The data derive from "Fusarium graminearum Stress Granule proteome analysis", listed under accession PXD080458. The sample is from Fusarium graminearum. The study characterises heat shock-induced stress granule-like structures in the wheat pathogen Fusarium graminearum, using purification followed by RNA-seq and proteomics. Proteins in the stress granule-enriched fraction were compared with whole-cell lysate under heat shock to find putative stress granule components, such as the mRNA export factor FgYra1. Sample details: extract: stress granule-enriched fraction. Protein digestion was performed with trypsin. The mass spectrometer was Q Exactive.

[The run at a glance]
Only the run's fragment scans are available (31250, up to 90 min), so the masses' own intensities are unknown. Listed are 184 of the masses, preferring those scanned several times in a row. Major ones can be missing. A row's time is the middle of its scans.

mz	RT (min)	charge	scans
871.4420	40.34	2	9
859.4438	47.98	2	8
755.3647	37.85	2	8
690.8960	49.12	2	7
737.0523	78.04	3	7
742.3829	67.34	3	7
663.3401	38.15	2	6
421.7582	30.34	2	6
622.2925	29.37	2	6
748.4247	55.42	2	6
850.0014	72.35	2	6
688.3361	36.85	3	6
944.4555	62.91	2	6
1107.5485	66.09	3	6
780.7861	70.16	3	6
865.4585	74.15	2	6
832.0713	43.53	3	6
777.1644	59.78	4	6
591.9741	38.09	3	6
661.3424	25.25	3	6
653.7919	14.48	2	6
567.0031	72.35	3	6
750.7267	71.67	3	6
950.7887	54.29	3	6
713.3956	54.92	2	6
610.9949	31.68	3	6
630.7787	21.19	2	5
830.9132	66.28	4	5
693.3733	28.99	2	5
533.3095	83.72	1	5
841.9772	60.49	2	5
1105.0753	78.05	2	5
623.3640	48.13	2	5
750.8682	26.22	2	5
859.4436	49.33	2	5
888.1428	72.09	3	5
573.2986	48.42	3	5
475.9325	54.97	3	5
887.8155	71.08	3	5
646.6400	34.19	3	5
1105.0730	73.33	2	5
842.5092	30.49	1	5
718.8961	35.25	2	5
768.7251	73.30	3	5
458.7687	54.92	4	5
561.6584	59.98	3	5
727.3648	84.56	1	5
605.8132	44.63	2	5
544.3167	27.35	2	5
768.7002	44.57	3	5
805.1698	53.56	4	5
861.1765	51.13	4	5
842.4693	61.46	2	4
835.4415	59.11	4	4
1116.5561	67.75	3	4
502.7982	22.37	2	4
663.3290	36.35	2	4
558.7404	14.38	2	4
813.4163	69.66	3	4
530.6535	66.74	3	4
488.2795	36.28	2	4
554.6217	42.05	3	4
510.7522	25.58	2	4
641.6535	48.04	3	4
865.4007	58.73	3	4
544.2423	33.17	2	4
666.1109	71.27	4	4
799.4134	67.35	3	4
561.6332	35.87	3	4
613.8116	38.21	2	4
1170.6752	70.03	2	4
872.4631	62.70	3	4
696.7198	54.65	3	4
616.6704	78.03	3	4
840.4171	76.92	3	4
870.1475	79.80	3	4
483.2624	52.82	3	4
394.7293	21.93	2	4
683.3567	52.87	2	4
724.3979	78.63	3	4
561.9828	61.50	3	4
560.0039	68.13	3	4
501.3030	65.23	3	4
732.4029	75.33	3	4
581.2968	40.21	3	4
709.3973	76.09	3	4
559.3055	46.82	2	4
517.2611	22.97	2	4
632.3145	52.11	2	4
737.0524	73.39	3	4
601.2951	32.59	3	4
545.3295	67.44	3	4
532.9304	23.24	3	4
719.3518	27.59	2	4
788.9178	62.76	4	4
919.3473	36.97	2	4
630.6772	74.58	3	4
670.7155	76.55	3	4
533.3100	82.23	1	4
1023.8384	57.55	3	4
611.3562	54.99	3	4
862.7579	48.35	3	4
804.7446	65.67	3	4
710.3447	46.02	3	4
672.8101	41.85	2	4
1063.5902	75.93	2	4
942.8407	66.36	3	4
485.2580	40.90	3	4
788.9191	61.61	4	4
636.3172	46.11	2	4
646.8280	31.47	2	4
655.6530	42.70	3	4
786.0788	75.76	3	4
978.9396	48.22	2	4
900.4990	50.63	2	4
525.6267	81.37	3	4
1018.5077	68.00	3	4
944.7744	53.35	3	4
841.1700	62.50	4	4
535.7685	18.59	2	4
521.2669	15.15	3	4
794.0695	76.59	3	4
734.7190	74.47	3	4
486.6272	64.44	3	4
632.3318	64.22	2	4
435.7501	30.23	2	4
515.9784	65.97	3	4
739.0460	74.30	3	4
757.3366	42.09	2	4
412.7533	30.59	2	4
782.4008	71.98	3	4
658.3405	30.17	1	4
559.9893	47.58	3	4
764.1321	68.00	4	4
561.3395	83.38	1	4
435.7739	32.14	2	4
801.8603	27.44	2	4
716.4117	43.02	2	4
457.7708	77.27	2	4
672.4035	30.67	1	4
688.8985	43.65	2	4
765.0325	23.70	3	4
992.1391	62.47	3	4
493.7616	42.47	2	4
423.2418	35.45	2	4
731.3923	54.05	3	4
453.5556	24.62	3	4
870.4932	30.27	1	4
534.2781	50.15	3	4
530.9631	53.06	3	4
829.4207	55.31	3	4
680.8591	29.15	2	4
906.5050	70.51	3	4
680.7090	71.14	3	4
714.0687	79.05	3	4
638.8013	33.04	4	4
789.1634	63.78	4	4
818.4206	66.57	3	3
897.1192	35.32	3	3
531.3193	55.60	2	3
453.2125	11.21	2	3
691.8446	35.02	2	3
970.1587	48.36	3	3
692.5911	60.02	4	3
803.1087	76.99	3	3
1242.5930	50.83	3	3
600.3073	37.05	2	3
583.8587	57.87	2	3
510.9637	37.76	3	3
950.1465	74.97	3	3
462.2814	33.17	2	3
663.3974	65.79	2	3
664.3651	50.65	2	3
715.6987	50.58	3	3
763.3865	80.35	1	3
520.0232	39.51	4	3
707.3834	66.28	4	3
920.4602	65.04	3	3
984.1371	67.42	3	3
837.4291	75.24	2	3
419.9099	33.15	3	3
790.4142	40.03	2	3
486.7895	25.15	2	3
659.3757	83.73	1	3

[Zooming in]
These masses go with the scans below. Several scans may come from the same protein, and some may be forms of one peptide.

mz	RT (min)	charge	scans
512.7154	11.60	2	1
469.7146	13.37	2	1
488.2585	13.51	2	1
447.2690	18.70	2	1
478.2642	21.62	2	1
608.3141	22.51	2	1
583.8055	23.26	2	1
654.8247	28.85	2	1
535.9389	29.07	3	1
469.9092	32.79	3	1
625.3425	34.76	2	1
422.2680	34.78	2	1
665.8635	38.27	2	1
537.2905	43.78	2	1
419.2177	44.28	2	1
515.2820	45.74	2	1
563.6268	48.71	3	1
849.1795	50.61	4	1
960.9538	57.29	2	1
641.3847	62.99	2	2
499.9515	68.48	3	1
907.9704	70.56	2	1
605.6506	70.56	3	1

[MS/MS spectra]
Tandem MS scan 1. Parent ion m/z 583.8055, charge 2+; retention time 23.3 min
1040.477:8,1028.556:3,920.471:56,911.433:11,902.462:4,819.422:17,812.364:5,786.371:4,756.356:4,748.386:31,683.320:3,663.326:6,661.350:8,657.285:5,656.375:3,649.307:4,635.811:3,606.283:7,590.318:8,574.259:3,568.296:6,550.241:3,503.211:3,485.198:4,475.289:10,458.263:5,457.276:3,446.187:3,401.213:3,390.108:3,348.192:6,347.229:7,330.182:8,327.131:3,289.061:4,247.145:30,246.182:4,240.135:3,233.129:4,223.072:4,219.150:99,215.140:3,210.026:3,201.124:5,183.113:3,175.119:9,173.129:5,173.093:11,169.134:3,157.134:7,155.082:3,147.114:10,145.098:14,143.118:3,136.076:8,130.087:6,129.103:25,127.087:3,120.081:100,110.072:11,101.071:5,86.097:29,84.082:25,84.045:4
Candidates:
1) FVTASADQTVK (prob. 0.99)
From: Uncharacterized protein (FUG_LOCUS179062, A0A2H3GXX8, Gibberella zeae)
Ion assignments: imm(Q-17) at 84.045, imm(K-17) at 84.082, imm(Q) at 101.071, imm(F) at 120.081, y1-18 at 129.103, y1-17 at 130.087, TA-28 internal at 145.098, y1 at 147.114, TA-18 internal at 155.082, TA internal at 173.093, VT-28 internal at 173.129, VT-18 internal at 183.113, VT internal at 201.124, a2 at 219.150, y2 at 246.182, b2 at 247.145, b3-18 at 330.182, y3 at 347.229, b3 at 348.192, y4-18 at 457.276, y4-17 at 458.263, y4 at 475.289, y5 at 590.318, y6 at 661.350, y7 at 748.386, y8 at 819.422, y9-18 at 902.462, y9 at 920.471

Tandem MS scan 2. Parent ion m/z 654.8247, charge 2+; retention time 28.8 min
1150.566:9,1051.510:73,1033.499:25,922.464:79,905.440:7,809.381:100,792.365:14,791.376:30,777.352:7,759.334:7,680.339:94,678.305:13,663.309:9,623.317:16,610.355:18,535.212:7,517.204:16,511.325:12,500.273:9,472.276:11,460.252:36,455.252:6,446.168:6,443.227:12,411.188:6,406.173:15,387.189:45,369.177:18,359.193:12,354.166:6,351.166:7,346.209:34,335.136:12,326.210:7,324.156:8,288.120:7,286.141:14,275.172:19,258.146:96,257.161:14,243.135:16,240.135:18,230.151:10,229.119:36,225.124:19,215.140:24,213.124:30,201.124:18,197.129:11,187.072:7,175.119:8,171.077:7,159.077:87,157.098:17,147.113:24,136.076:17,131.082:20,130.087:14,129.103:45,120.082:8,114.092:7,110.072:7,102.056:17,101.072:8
Candidates:
1) TGVELEGYNAQK (prob. 0.99)
From: Oxysterol-binding protein (FUG_LOCUS55384, A0A2H3FNJ2, Gibberella zeae)
Ion assignments: imm(Q) at 101.072, imm(E) at 102.056, y1-18 at 129.103, y1-17 at 130.087, a2 at 131.082, imm(Y) at 136.076, y1 at 147.113, GV internal at 157.098, b2 at 159.077, EG internal at 187.072, VE-28 internal at 201.124, EL-28 internal at 215.140, EL-18 internal at 225.124, VE internal at 229.119, a3 at 230.151, b3-18 at 240.135, EL internal at 243.135, y2-18 at 257.161, b3 at 258.146, y2 at 275.172, GVE internal at 286.141, GYN internal at 335.136, y3 at 346.209, a4 at 359.193, b4-18 at 369.177, b4 at 387.189, GYNA internal at 406.173, y4-17 at 443.227, y4 at 460.252, a5 at 472.276, b5 at 500.273, y5 at 623.317, y6-17 at 663.309, y6 at 680.339, y7-18 at 791.376, y7 at 809.381, y8-17 at 905.440, y8 at 922.464, y9-18 at 1033.499, y9 at 1051.510

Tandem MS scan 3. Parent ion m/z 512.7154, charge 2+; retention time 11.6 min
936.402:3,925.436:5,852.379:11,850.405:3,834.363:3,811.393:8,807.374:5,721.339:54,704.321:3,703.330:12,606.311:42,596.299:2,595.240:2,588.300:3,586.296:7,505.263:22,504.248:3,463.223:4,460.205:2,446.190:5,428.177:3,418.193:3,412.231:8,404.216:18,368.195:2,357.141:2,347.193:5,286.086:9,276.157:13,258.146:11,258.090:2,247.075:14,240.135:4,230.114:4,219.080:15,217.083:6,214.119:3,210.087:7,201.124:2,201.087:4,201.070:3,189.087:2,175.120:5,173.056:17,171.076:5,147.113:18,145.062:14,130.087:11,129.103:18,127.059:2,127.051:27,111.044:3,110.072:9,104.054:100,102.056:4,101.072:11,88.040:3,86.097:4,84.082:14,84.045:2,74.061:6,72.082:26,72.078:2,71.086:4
Candidates:
1) GDMDTTGAEK (prob. 0.99)
From: Oxysterol-binding protein (FUG_LOCUS55384, A0A2H3FNJ2, Gibberella zeae)
Ion assignments: imm(T) at 74.061, imm(E-18) at 84.045, imm(K-17) at 84.082, imm(D) at 88.040, imm(E) at 102.056, imm(M) at 104.054, y1-18 at 129.103, y1-17 at 130.087, a2 at 145.062, y1 at 147.113, b2 at 173.056, DT-28 internal at 189.087, AE internal at 201.087, DT internal at 217.083, DM-28 internal at 219.080, TGA internal at 230.114, DM internal at 247.075, y2-18 at 258.146, y2 at 276.157, b3-18 at 286.086, y3 at 347.193, y4 at 404.216, y5 at 505.263, y6-18 at 588.300, y6 at 606.311, y7-18 at 703.330, y7 at 721.339, y8-18 at 834.363, y8 at 852.379

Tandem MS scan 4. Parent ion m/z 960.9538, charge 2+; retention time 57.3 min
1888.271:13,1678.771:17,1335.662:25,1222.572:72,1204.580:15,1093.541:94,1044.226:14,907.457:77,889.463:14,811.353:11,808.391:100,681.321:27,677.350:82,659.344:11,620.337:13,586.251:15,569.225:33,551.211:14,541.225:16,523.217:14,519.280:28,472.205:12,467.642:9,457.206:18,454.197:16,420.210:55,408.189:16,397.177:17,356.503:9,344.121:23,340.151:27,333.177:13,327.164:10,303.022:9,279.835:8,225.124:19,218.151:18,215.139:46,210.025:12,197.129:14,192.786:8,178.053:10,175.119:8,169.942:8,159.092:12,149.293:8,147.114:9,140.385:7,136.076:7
Candidates:
1) ELDGGNLEWVMGTVSDAK (prob. 0.99)
From: DUF3074 domain-containing protein (FUG_LOCUS257887, A0A2H3FTC4, Gibberella zeae)
Ion assignments: y1 at 147.114, imm(W) at 159.092, a2 at 215.139, y2 at 218.151, b2-18 at 225.124, y3 at 333.177, b3-18 at 340.151, DGGN internal at 344.121, b4-18 at 397.177, y4 at 420.210, b5-18 at 454.197, b5 at 472.205, y5 at 519.280, b6-17 at 569.225, b6 at 586.251, y7-18 at 659.344, y7 at 677.350, b7-18 at 681.321, y8 at 808.391, b8-17 at 811.353, y9 at 907.457, y10 at 1093.541, y11-18 at 1204.580, y11 at 1222.572, y12 at 1335.662, y16 at 1678.771

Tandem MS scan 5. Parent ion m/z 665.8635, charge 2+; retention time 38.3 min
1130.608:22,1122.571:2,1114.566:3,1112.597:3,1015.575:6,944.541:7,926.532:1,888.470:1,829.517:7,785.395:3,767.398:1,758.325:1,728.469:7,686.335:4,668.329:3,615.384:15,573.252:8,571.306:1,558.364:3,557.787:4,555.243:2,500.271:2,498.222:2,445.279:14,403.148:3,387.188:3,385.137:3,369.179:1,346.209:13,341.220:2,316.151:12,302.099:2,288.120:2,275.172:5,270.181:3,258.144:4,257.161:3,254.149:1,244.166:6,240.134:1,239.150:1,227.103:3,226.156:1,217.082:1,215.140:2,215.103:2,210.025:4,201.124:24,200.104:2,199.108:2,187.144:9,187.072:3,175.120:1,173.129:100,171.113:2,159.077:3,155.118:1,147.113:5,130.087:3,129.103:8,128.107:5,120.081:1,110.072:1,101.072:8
Candidates:
1) TVDADTLGIVAQK (prob. 0.99)
From: DUF3074 domain-containing protein (FUG_LOCUS257887, A0A2H3FTC4, Gibberella zeae)
Ion assignments: imm(Q) at 101.072, y1-18 at 129.103, y1-17 at 130.087, y1 at 147.113, DA-28 internal at 159.077, LG internal at 171.113, a2 at 173.129, DA internal at 187.072, TL-28 internal at 187.144, AQ internal at 200.104, b2 at 201.124, VD internal at 215.103, TL internal at 215.140, DT internal at 217.082, y2-18 at 257.161, y2-17 at 258.144, GIV internal at 270.181, y2 at 275.172, ADT internal at 288.120, DAD internal at 302.099, b3 at 316.151, GIVA internal at 341.220, y3 at 346.209, b4-18 at 369.179, b4 at 387.188, DADT internal at 403.148, y4 at 445.279, y5 at 558.364, y6 at 615.384, y7 at 728.469, y8 at 829.517, y9-18 at 926.532, y9 at 944.541, y10 at 1015.575, y11-18 at 1112.597, y11 at 1130.608

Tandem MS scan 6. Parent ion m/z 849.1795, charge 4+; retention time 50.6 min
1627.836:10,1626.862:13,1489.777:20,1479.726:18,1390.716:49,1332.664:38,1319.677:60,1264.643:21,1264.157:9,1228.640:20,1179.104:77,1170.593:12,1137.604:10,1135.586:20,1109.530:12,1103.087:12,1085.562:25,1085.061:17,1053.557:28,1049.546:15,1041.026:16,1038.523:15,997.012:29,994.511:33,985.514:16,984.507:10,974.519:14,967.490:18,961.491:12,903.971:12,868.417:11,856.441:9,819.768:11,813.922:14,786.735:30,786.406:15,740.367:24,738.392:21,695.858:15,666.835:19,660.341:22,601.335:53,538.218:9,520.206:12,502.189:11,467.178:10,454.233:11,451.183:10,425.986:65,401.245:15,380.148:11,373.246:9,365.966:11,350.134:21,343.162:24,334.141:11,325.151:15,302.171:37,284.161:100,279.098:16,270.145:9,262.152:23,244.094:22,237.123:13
Candidates:
1) STLVSTYDAVSTAQTELHVAPIDQQHPLESR (prob. 0.99)
From: Oxysterol-binding protein (FUG_LOCUS55384, A0A2H3FNJ2, Gibberella zeae)
Ion assignments: DQ internal at 244.094, y2 at 262.152, YD internal at 279.098, b3-18 at 284.161, b3 at 302.171, YDA internal at 350.134, a4 at 373.246, TYD internal at 380.148, b4 at 401.245, TYDA internal at 451.183, PIDQ internal at 454.233, STYD internal at 467.178, y5 at 601.335, y11^2+ at 660.341, y12^2+ at 695.858, y6 at 738.392, y21^3+ at 786.406, y21^3+ 13C at 786.735, y14^2+ at 813.922, y17^2+ at 985.514, y8 at 994.511, y18-17^2+ at 1041.026, y18^2+ at 1049.546, y19^2+ at 1085.061, y19^2+ 13C at 1085.562, y9 at 1109.530, y20^2+ at 1135.586, y21-17^2+ at 1170.593, y21^2+ at 1179.104, y22^2+ at 1228.640, y23^2+ at 1264.157, b24^2+ at 1264.643, y11 at 1319.677, y12 at 1390.716, y13 at 1489.777, y14 at 1626.862

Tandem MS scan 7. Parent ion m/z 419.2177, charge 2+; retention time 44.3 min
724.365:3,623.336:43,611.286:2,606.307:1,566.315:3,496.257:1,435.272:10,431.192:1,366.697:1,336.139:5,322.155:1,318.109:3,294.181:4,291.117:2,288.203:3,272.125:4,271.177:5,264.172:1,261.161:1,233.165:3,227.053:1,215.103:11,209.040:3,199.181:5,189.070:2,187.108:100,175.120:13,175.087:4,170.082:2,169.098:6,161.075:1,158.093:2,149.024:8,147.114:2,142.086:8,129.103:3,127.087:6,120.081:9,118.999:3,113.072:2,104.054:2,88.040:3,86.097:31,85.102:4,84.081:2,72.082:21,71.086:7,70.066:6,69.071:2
Candidates:
1) DVGMFLR (prob. 0.99)
From: DUF3074 domain-containing protein (FUG_LOCUS257887, A0A2H3FTC4, Gibberella zeae)
Ion assignments: imm(V) at 72.082, imm(L/I) at 86.097, a1 at 88.040, imm(M) at 104.054, imm(F) at 120.081, y1-17 at 158.093, GM-28 internal at 161.075, y1 at 175.120, a2 at 187.108, GM internal at 189.070, b2 at 215.103, FL-28 internal at 233.165, FL internal at 261.161, y2-17 at 271.177, b3 at 272.125, y2 at 288.203, GMF internal at 336.139, y3 at 435.272, y4 at 566.315, y5-17 at 606.307, y5 at 623.336

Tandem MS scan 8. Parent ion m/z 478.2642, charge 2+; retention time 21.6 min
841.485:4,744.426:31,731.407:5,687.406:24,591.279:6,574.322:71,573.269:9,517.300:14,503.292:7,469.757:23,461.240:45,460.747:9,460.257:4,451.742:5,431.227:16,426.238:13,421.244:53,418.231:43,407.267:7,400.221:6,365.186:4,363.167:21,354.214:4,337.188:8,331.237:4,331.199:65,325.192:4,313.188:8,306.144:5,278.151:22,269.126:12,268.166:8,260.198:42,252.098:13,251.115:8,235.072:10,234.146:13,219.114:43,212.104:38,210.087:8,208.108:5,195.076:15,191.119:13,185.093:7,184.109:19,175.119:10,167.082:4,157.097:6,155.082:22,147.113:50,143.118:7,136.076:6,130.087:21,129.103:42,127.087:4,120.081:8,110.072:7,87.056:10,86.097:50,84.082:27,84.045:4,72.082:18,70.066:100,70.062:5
Candidates:
1) NPGLGVSPSK (prob. 0.99)
From: DUF3074 domain-containing protein (FUG_LOCUS257887, A0A2H3FTC4, Gibberella zeae)
Ion assignments: imm(P) at 70.066, imm(V) at 72.082, imm(K-17) at 84.082, imm(L/I) at 86.097, a1 at 87.056, PG-28 internal at 127.087, y1-18 at 129.103, y1-17 at 130.087, y1 at 147.113, PG internal at 155.082, GV internal at 157.097, SP-18 internal at 167.082, a2 at 184.109, SP internal at 185.093, b2-17 at 195.076, b2 at 212.104, y2 at 234.146, b3-18 at 251.115, b3-17 at 252.098, PGL internal at 268.166, b3 at 269.126, y3-18 at 313.188, y3 at 331.199, b4-17 at 365.186, y4-18 at 400.221, y4 at 418.231, y9^2+ at 421.244, parent-17^2+ at 469.757, y5 at 517.300, y6 at 574.322, y7 at 687.406, y8 at 744.426, y9 at 841.485

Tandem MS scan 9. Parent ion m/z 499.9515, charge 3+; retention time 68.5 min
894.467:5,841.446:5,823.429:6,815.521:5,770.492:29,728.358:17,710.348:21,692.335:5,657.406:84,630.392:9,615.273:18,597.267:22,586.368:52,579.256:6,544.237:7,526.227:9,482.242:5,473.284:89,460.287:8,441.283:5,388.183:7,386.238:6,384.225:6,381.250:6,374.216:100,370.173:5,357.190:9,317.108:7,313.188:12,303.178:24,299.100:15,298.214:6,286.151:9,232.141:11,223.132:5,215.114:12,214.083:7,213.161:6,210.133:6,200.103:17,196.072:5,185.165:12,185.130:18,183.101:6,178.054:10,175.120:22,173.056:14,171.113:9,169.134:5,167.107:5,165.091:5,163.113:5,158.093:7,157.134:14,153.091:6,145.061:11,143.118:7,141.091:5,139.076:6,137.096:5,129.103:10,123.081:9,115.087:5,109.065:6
Candidates:
1) DGSGVGAALIALVAAGR (prob. 0.99)
From: glucokinase (FUG_LOCUS18818, A0A4E9D209, Gibberella zeae)
Ion assignments: VA-28 internal at 143.118, a2 at 145.061, AL-28 internal at 157.134, y1-17 at 158.093, VA internal at 171.113, b2 at 173.056, y1 at 175.120, AL internal at 185.130, LV-28 internal at 185.165, GAA internal at 200.103, LV internal at 213.161, y2-17 at 215.114, y2 at 232.141, y3-17 at 286.151, ALI internal at 298.214, b4-18 at 299.100, y3 at 303.178, GAAL internal at 313.188, b4 at 317.108, y4-17 at 357.190, y4 at 374.216, y5 at 473.284, b7-18 at 526.227, b7 at 544.237, y6 at 586.368, b8-18 at 597.267, b8 at 615.273, y7 at 657.406, b9-18 at 710.348, b9 at 728.358, y8 at 770.492, b10-18 at 823.429, b10 at 841.446, b11-18 at 894.467

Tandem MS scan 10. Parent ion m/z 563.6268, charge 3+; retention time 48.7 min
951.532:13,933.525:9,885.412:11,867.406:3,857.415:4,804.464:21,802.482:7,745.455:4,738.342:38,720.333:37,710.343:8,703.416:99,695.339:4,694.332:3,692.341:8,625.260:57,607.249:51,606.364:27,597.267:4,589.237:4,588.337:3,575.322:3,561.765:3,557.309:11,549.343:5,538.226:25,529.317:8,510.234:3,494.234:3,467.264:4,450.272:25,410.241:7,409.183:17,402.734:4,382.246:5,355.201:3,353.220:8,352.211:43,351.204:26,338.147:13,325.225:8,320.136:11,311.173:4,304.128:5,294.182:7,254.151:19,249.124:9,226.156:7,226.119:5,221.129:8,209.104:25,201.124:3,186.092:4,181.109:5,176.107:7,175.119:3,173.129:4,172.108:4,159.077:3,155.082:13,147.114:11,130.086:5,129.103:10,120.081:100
Candidates:
1) HAEAESIFTPGVVGFK (prob. 0.99)
From: DUF3074 domain-containing protein (FUG_LOCUS257887, A0A2H3FTC4, Gibberella zeae)
Ion assignments: imm(F) at 120.081, y1-18 at 129.103, y1-17 at 130.086, y1 at 147.114, PG internal at 155.082, SI-28 internal at 173.129, y3^2+ at 176.107, a2 at 181.109, SI internal at 201.124, b2 at 209.104, FT-28 internal at 221.129, FT internal at 249.124, PGV internal at 254.151, y2 at 294.182, b6-18^2+ at 304.128, b3-18 at 320.136, b3 at 338.147, y3 at 351.204, y7^2+ at 352.211, PGVV internal at 353.220, TPGV internal at 355.201, y8^2+ at 402.734, b4 at 409.183, PGVVG internal at 410.241, y4 at 450.272, y9-18^2+ at 467.264, a5 at 510.234, b5 at 538.226, y5 at 549.343, PGVVGF internal at 557.309, b11-18^2+ at 561.765, a6 at 597.267, y6 at 606.364, b6-18 at 607.249, b6 at 625.260, y7 at 703.416, b7-18 at 720.333, b7 at 738.342, y8 at 804.464, a8 at 857.415, b8-18 at 867.406, b8 at 885.412, y9-18 at 933.525, y9 at 951.532

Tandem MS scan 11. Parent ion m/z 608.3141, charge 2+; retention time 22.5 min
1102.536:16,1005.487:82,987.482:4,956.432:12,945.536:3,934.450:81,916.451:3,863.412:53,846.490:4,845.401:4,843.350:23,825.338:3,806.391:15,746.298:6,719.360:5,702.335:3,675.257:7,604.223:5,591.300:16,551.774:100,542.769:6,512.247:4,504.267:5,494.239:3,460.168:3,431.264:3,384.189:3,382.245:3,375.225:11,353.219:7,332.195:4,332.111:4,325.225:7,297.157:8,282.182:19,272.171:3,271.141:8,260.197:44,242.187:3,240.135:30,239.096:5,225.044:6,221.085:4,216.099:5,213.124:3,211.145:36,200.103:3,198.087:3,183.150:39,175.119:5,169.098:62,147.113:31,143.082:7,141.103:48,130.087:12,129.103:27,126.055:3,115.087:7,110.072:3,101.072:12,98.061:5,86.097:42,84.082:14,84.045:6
Candidates:
1) LPAAGSQSEDLK (prob. 0.99)
From: DUF3074 domain-containing protein (FUG_LOCUS257887, A0A2H3FTC4, Gibberella zeae)
Ion assignments: imm(E-18) at 84.045, imm(K-17) at 84.082, imm(L/I) at 86.097, imm(Q) at 101.072, AA-28 internal at 115.087, y1-18 at 129.103, y1-17 at 130.087, PA-28 internal at 141.103, AA internal at 143.082, y1 at 147.113, PA internal at 169.098, a2 at 183.150, SQ-18 internal at 198.087, AAG internal at 200.103, b2 at 211.145, SQ internal at 216.099, PAA internal at 240.135, y2-18 at 242.187, y2 at 260.197, b3 at 282.182, PAAG internal at 297.157, a4 at 325.225, SED internal at 332.111, b4 at 353.219, y3 at 375.225, PAAGS internal at 384.189, QSED internal at 460.168, y10-18^2+ at 494.239, y4 at 504.267, PAAGSQ internal at 512.247, y11-18^2+ at 542.769, y11^2+ at 551.774, y5 at 591.300, y6-17 at 702.335, y6 at 719.360, y7 at 806.391, y8-18 at 845.401, y8 at 863.412, y9 at 934.450, b10 at 956.432, y10-18 at 987.482, y10 at 1005.487, y11 at 1102.536

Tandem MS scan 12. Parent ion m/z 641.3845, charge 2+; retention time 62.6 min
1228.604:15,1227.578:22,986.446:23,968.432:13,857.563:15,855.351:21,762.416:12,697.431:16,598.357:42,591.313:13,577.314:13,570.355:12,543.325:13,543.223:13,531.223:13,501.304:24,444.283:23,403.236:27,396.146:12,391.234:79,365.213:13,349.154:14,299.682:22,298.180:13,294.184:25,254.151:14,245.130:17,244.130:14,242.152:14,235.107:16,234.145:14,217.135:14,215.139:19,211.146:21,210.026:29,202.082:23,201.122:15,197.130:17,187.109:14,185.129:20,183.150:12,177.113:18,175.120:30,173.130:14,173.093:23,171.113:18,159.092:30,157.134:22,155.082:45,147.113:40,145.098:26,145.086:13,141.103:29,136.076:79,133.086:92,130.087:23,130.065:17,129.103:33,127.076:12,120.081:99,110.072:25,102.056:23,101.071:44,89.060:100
Candidates: unidentified
Seems to contain ions of: EIEDRDDIIQYALDVATPGPLSK [z=4] - y1 at 147.113, y2 at 234.145, y4 at 444.283, y5 at 501.304, y6 at 598.357, b8 at 986.446, b10 at 1227.578

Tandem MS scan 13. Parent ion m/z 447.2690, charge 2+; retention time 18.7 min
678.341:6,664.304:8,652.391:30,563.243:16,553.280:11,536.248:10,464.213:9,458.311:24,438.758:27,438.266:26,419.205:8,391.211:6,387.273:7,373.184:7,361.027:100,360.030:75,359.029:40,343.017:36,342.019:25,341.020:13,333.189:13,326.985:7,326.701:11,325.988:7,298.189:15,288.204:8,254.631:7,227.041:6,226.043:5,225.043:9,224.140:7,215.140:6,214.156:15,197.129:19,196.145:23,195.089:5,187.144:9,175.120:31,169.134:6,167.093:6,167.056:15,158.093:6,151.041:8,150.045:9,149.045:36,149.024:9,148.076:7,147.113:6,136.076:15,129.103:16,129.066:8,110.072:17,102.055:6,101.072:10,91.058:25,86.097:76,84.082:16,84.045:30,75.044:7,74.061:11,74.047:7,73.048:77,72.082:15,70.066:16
Candidates:
1) QIGHAVLR (prob. 0.99)
From: Oxysterol-binding protein (FUG_LOCUS55384, A0A2H3FNJ2, Gibberella zeae)
Ion assignments: imm(V) at 72.082, imm(Q-17) at 84.045, imm(L/I) at 86.097, a1 at 101.072, imm(H) at 110.072, y1-17 at 158.093, y1 at 175.120, a2 at 214.156, b2-18 at 224.140, y2 at 288.204, y5^2+ at 298.189, y6^2+ at 326.701, y3 at 387.273, b4-17 at 419.205, parent-18^2+ at 438.266, parent-17^2+ at 438.758, y4 at 458.311, y6 at 652.391

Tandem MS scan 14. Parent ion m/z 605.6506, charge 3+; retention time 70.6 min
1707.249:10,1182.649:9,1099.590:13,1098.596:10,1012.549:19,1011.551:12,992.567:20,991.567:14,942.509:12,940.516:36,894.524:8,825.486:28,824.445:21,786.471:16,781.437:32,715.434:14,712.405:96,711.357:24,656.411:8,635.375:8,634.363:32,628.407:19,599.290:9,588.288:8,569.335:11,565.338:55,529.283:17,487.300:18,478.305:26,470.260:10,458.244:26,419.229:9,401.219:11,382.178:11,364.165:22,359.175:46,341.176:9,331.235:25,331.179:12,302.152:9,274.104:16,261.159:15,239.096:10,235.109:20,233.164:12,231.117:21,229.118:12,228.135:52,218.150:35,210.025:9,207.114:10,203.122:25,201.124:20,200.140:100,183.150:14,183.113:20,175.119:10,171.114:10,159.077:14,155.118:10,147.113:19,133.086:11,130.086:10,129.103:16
Candidates:
1) NLMVASTSADLFSFLAK (prob. 0.99)
From: glucokinase (FUG_LOCUS18818, A0A4E9D209, Gibberella zeae)
Ion assignments: y1-18 at 129.103, y1-17 at 130.086, y1 at 147.113, AS internal at 159.077, VA internal at 171.114, a2 at 200.140, y2-17 at 201.124, MV-28 internal at 203.122, FS-28 internal at 207.114, y2 at 218.150, b2 at 228.135, DL internal at 229.118, MV internal at 231.117, LF-28 internal at 233.164, FS internal at 235.109, LF internal at 261.159, SAD internal at 274.104, MVA internal at 302.152, a3 at 331.179, y3 at 331.235, b3 at 359.175, FSF-18 internal at 364.165, FSF internal at 382.178, SFLA internal at 419.229, b4 at 458.244, y4 at 478.305, b5 at 529.283, y5 at 565.338, b6-17 at 599.290, y6 at 712.405, y7 at 825.486, y8 at 940.516, y9 at 1011.551, y10 at 1098.596, y10 13C at 1099.590

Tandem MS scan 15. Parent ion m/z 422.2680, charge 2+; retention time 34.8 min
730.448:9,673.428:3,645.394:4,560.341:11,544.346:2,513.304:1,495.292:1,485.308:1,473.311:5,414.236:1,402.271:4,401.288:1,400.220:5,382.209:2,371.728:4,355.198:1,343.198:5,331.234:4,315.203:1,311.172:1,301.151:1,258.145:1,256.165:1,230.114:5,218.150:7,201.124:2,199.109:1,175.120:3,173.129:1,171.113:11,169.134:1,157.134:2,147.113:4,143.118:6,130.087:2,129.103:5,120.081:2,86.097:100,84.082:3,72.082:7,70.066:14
Candidates:
1) LGLSAAIAK (prob. 0.99)
From: DUF3074 domain-containing protein (FUG_LOCUS257887, A0A2H3FTC4, Gibberella zeae)
Ion assignments: imm(K-17) at 84.082, imm(L/I) at 86.097, y1-18 at 129.103, y1-17 at 130.087, a2 at 143.118, y1 at 147.113, b2 at 171.113, y2-17 at 201.124, y2 at 218.150, SAA internal at 230.114, AAI internal at 256.165, GLS internal at 258.145, y3 at 331.234, LSAA internal at 343.198, y4 at 402.271, y5 at 473.311, a6 at 485.308, b6-18 at 495.292, b6 at 513.304, y6 at 560.341, y7 at 673.428, y8 at 730.448

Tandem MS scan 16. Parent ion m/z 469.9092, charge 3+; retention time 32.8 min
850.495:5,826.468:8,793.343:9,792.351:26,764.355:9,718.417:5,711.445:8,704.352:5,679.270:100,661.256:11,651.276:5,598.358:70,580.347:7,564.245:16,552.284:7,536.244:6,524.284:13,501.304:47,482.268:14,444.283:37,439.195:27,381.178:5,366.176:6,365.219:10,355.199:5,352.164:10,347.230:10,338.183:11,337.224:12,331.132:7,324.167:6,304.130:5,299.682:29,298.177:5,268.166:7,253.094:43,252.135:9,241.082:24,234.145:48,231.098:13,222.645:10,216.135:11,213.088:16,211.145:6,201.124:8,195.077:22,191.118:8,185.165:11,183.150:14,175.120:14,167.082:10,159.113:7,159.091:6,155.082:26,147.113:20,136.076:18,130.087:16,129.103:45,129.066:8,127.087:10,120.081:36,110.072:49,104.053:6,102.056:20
Candidates:
1) EESVHDLPGPLSK (prob. 0.99)
From: DUF3074 domain-containing protein (FUG_LOCUS257887, A0A2H3FTC4, Gibberella zeae)
Ion assignments: a1 at 102.056, imm(H) at 110.072, PG-28 internal at 127.087, y1-18 at 129.103, y1-17 at 130.087, y1 at 147.113, PG internal at 155.082, LP-28 internal at 183.150, LS internal at 201.124, LP internal at 211.145, y2-18 at 216.135, y4^2+ at 222.645, a2 at 231.098, y2 at 234.145, b2-18 at 241.082, PGP internal at 252.135, HD internal at 253.094, LPG internal at 268.166, PLS internal at 298.177, y6^2+ at 299.682, SVH internal at 324.167, y3 at 347.230, VHD internal at 352.164, GPLS internal at 355.199, LPGP internal at 365.219, HDL internal at 366.176, SVHD internal at 439.195, y4 at 444.283, y9^2+ at 482.268, y5 at 501.304, b5-18 at 564.245, y6-18 at 580.347, y6 at 598.358, b6-18 at 679.270, y7 at 711.445, b7-18 at 792.351, y8 at 826.468

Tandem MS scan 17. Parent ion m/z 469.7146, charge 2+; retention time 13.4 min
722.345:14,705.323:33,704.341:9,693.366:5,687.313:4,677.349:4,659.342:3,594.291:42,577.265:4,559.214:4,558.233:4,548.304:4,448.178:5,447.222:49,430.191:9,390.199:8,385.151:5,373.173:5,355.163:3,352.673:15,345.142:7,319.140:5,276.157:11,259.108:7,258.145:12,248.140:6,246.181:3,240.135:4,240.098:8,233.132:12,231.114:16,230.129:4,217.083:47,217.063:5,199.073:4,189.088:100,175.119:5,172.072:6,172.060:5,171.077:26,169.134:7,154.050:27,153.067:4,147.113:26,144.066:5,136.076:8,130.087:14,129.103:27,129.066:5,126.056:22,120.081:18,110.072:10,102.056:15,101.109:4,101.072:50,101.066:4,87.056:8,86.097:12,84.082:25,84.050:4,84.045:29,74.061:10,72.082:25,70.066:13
Candidates:
1) SEQFGNEK (prob. 0.99)
From: Oxysterol-binding protein (FUG_LOCUS55384, A0A2H3FNJ2, Gibberella zeae)
Ion assignments: imm(E-18) at 84.045, imm(K-17) at 84.082, imm(N) at 87.056, imm(Q) at 101.072, imm(K) at 101.109, imm(E) at 102.056, imm(F) at 120.081, y1-18 at 129.103, y1-17 at 130.087, y1 at 147.113, GN internal at 172.072, a2 at 189.088, b2-18 at 199.073, b2 at 217.083, y2-18 at 258.145, y2 at 276.157, FGN internal at 319.140, b3 at 345.142, y6-18^2+ at 352.673, y3-17 at 373.173, y3 at 390.199, y4-17 at 430.191, y4 at 447.222, y5-17 at 577.265, y5 at 594.291, y6-18 at 704.341, y6-17 at 705.323, y6 at 722.345

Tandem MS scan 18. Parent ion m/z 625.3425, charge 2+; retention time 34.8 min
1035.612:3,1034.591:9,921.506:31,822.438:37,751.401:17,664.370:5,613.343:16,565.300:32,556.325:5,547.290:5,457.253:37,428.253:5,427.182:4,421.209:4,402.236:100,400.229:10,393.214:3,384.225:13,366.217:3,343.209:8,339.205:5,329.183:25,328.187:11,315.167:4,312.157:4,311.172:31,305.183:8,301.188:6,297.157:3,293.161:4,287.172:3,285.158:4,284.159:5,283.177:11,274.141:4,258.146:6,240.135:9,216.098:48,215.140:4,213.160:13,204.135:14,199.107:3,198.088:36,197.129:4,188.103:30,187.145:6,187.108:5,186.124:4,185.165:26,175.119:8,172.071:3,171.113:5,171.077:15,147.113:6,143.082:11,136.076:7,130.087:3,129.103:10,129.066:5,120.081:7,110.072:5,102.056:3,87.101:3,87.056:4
Candidates:
1) NTIVASVYPTGK (prob. 0.99)
From: Oxysterol-binding protein (FUG_LOCUS55384, A0A2H3FNJ2, Gibberella zeae)
Ion assignments: a1 at 87.056, y1-18 at 129.103, y1-17 at 130.087, imm(Y) at 136.076, y1 at 147.113, VA internal at 171.113, IV-28 internal at 185.165, y2-18 at 186.124, y2-17 at 187.108, TI-28 internal at 187.145, a2 at 188.103, TI-18 internal at 197.129, b2-18 at 198.088, PT internal at 199.107, y2 at 204.135, IV internal at 213.160, TI internal at 215.140, b2 at 216.098, VAS-18 internal at 240.135, VAS internal at 258.146, y3-18 at 287.172, a3 at 301.188, y3 at 305.183, b3-18 at 311.172, b3-17 at 312.157, b3 at 329.183, y4-18 at 384.225, y4 at 402.236, ASVY internal at 421.209, b4 at 428.253, y5-18 at 547.290, y5 at 565.300, y6 at 664.370, y7 at 751.401, y8 at 822.438, y9 at 921.506, y10 at 1034.591

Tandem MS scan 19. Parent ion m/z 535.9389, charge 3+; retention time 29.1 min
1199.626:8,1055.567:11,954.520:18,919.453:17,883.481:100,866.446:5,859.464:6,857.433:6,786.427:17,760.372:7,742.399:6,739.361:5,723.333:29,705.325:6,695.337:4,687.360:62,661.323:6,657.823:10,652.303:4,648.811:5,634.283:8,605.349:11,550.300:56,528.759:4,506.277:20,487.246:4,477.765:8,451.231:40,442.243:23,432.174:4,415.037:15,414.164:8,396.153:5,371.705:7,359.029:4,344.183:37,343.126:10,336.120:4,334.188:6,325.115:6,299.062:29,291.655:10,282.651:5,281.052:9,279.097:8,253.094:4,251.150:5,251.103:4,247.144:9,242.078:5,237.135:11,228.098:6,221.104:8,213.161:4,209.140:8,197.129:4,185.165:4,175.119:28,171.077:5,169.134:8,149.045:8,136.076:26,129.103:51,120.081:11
Candidates:
1) KYDGSTAPVHVFER (prob. 0.99)
From: DUF3074 domain-containing protein (FUG_LOCUS257887, A0A2H3FTC4, Gibberella zeae)
Ion assignments: imm(F) at 120.081, imm(Y) at 136.076, PV-28 internal at 169.134, y1 at 175.119, PV internal at 197.129, VH-28 internal at 209.140, VH internal at 237.135, VF internal at 247.144, YD-28 internal at 251.103, YD internal at 279.097, PVH internal at 334.188, YDG internal at 336.120, y5^2+ at 344.183, y7^2+ at 442.243, y3 at 451.231, y8^2+ at 477.765, b10^2+ at 528.759, y4 at 550.300, b6-18 at 634.283, b6 at 652.303, y12^2+ at 657.823, y5 at 687.360, a7 at 695.337, b7-18 at 705.325, b7 at 723.333, y13^2+ at 739.361, y6 at 786.427, y7-17 at 866.446, y7 at 883.481, b9 at 919.453, y8 at 954.520, y9 at 1055.567, y11 at 1199.626

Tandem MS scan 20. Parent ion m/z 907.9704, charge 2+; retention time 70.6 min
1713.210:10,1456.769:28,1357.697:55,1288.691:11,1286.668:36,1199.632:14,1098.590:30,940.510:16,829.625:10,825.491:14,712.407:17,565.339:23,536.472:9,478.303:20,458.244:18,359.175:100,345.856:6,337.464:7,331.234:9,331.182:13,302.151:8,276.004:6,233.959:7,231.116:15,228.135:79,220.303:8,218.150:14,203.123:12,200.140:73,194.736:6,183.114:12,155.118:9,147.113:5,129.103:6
The same neutral mass as scan 14, in a different charge state and at about the same time. Recurring here: that scan's y2, y3, y4, y5, y6, y7, y8 and y10.
Candidates:
1) NLMVASTSADLFSFLAK (prob. 0.99)
From: glucokinase (FUG_LOCUS18818, A0A4E9D209, Gibberella zeae)
Ion assignments: y1-18 at 129.103, y1 at 147.113, a2 at 200.140, MV-28 internal at 203.123, y2 at 218.150, b2 at 228.135, MV internal at 231.116, MVA internal at 302.151, a3 at 331.182, y3 at 331.234, b3 at 359.175, b4 at 458.244, y4 at 478.303, y5 at 565.339, y6 at 712.407, y7 at 825.491, y8 at 940.510, y10 at 1098.590, y11 at 1199.632, y12 at 1286.668, y13 at 1357.697, y14 at 1456.769

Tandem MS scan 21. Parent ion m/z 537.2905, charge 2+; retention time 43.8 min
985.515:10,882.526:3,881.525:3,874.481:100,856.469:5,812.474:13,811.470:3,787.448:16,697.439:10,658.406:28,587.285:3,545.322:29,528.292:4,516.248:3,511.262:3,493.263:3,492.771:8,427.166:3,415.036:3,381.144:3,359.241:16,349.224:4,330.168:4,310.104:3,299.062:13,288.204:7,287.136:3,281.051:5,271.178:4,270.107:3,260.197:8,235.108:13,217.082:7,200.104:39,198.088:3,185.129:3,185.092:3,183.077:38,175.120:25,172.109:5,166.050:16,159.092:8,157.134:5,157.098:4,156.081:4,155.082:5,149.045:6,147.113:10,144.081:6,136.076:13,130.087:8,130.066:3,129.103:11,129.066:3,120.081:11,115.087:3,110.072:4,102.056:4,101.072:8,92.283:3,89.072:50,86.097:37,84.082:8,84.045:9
Candidates:
1) AQSELWALR (prob. 0.99)
From: DUF3074 domain-containing protein (FUG_LOCUS257887, A0A2H3FTC4, Gibberella zeae)
Ion assignments: imm(E-18) at 84.045, imm(L/I) at 86.097, imm(Q) at 101.072, imm(E) at 102.056, AL-28 internal at 157.134, imm(W) at 159.092, a2 at 172.109, y1 at 175.120, b2-17 at 183.077, AL internal at 185.129, b2 at 200.104, SE internal at 217.082, b3-17 at 270.107, y2-17 at 271.178, b3 at 287.136, y2 at 288.204, SEL internal at 330.168, y3 at 359.241, y8-18^2+ at 492.771, y8-17^2+ at 493.263, SELW internal at 516.248, parent-18^2+ at 528.292, y4 at 545.322, y5 at 658.406, y6 at 787.448, y7-18 at 856.469, y7 at 874.481, y8-17 at 985.515

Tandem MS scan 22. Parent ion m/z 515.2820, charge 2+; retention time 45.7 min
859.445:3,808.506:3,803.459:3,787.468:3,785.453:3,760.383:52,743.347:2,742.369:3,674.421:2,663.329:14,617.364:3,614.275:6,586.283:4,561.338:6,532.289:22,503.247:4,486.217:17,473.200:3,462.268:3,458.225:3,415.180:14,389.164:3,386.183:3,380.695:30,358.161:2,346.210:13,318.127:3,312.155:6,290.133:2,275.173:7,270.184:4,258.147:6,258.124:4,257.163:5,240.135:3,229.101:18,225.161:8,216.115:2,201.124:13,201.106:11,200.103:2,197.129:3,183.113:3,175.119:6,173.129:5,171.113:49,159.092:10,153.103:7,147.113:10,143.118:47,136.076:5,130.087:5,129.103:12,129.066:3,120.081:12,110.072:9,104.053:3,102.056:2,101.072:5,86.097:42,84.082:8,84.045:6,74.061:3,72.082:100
Candidates:
1) GLVPMWAQK (prob. 0.99)
From: DUF3074 domain-containing protein (FUG_LOCUS257887, A0A2H3FTC4, Gibberella zeae)
Ion assignments: imm(V) at 72.082, imm(Q-17) at 84.045, imm(K-17) at 84.082, imm(L/I) at 86.097, imm(Q) at 101.072, imm(M) at 104.053, y1-18 at 129.103, y1-17 at 130.087, a2 at 143.118, y1 at 147.113, b2-18 at 153.103, imm(W) at 159.092, b2 at 171.113, VP internal at 197.129, AQ internal at 200.103, PM-28 internal at 201.106, PM internal at 229.101, y2-18 at 257.163, WA internal at 258.124, y2-17 at 258.147, b3 at 270.184, y2 at 275.173, MW-28 internal at 290.133, MW internal at 318.127, y3 at 346.210, y6^2+ at 380.695, WAQ internal at 386.183, MWA internal at 389.164, PMW internal at 415.180, PMWA internal at 486.217, y4 at 532.289, PMWAQ internal at 614.275, y5 at 663.329, y6 at 760.383, y7 at 859.445

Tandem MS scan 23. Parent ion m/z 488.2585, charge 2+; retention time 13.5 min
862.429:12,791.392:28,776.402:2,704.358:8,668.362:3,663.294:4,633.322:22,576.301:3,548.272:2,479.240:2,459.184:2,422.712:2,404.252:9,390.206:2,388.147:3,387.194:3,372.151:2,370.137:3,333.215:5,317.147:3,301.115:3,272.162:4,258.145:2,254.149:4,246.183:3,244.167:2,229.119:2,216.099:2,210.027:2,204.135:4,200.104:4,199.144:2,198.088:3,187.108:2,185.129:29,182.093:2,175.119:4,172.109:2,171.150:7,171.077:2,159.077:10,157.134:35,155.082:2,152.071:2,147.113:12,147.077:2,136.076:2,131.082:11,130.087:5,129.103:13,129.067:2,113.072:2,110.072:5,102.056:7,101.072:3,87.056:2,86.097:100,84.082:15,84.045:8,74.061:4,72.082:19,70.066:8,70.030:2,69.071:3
Candidates:
1) IASAGGDASVK (prob. 0.99)
From: Uncharacterized protein (FUG_LOCUS179062, A0A2H3GXX8, Gibberella zeae)
Ion assignments: imm(V) at 72.082, imm(K-17) at 84.082, imm(L/I) at 86.097, AG-28 internal at 101.072, AG internal at 129.067, y1-18 at 129.103, y1-17 at 130.087, AS-28 internal at 131.082, y1 at 147.113, a2 at 157.134, AS internal at 159.077, b2 at 185.129, SV internal at 187.108, SAG-18 internal at 198.088, SAG internal at 216.099, a3 at 244.167, y2 at 246.183, b3-18 at 254.149, ASV internal at 258.145, b3 at 272.162, AGGD internal at 301.115, y3 at 333.215, y9-18^2+ at 387.194, y4 at 404.252, y10-18^2+ at 422.712, y6 at 576.301, y7 at 633.322, y8 at 704.358, y9 at 791.392, y10 at 862.429

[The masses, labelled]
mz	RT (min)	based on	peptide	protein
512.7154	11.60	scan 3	GDMDTTGAEK	Oxysterol-binding protein (A0A2H3FNJ2)
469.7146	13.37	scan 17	SEQFGNEK	Oxysterol-binding protein (A0A2H3FNJ2)
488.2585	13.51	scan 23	IASAGGDASVK	Uncharacterized protein (A0A2H3GXX8)
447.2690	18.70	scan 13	QIGHAVLR	Oxysterol-binding protein (A0A2H3FNJ2)
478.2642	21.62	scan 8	NPGLGVSPSK	DUF3074 domain-containing protein (A0A2H3FTC4)
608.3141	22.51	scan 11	LPAAGSQSEDLK	DUF3074 domain-containing protein (A0A2H3FTC4)
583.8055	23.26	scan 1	FVTASADQTVK	Uncharacterized protein (A0A2H3GXX8)
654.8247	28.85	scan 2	TGVELEGYNAQK	Oxysterol-binding protein (A0A2H3FNJ2)
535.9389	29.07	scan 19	KYDGSTAPVHVFER	DUF3074 domain-containing protein (A0A2H3FTC4)
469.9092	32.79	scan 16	EESVHDLPGPLSK	DUF3074 domain-containing protein (A0A2H3FTC4)
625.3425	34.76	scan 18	NTIVASVYPTGK	Oxysterol-binding protein (A0A2H3FNJ2)
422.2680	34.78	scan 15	LGLSAAIAK	DUF3074 domain-containing protein (A0A2H3FTC4)
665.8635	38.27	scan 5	TVDADTLGIVAQK	DUF3074 domain-containing protein (A0A2H3FTC4)
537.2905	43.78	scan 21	AQSELWALR	DUF3074 domain-containing protein (A0A2H3FTC4)
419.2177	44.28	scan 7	DVGMFLR	DUF3074 domain-containing protein (A0A2H3FTC4)
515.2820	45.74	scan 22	GLVPMWAQK	DUF3074 domain-containing protein (A0A2H3FTC4)
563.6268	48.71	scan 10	HAEAESIFTPGVVGFK	DUF3074 domain-containing protein (A0A2H3FTC4)
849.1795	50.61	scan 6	STLVSTYDAVSTAQTELHVAPIDQQHPLESR	Oxysterol-binding protein (A0A2H3FNJ2)
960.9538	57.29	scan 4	ELDGGNLEWVMGTVSDAK	DUF3074 domain-containing protein (A0A2H3FTC4)
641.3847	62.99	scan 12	unlabelled	-
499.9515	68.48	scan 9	DGSGVGAALIALVAAGR	glucokinase (A0A4E9D209)
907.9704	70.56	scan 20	NLMVASTSADLFSFLAK	glucokinase (A0A4E9D209)
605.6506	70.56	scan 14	NLMVASTSADLFSFLAK	glucokinase (A0A4E9D209)

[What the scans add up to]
- Scans 1 and 23: 2 peptides of Uncharacterized protein (FUG_LOCUS179062, A0A2H3GXX8, Gibberella zeae). These scans cover residues 250-260 and 592-602 of its 610 residues.
- Scans 2, 3, 6, 13, 17 and 18: 6 peptides of Oxysterol-binding protein (FUG_LOCUS55384, A0A2H3FNJ2, Gibberella zeae). These scans cover residues 91-98, 143-154, 165-172, 233-244, 273-303 and 316-325 of its 413 residues.
- Scans 4, 5, 7, 8, 10, 11, 15, 16, 19, 21 and 22: 11 peptides of DUF3074 domain-containing protein (FUG_LOCUS257887, A0A2H3FTC4, Gibberella zeae). These scans cover residues 19-30, 74-119, 145-160, 187-199 and 252-294 of its 313 residues.
- Scans 9, 14 and 20: 2 peptides of glucokinase (FUG_LOCUS18818, A0A4E9D209, Gibberella zeae). These scans cover residues 302-318 and 683-699 of its 754 residues.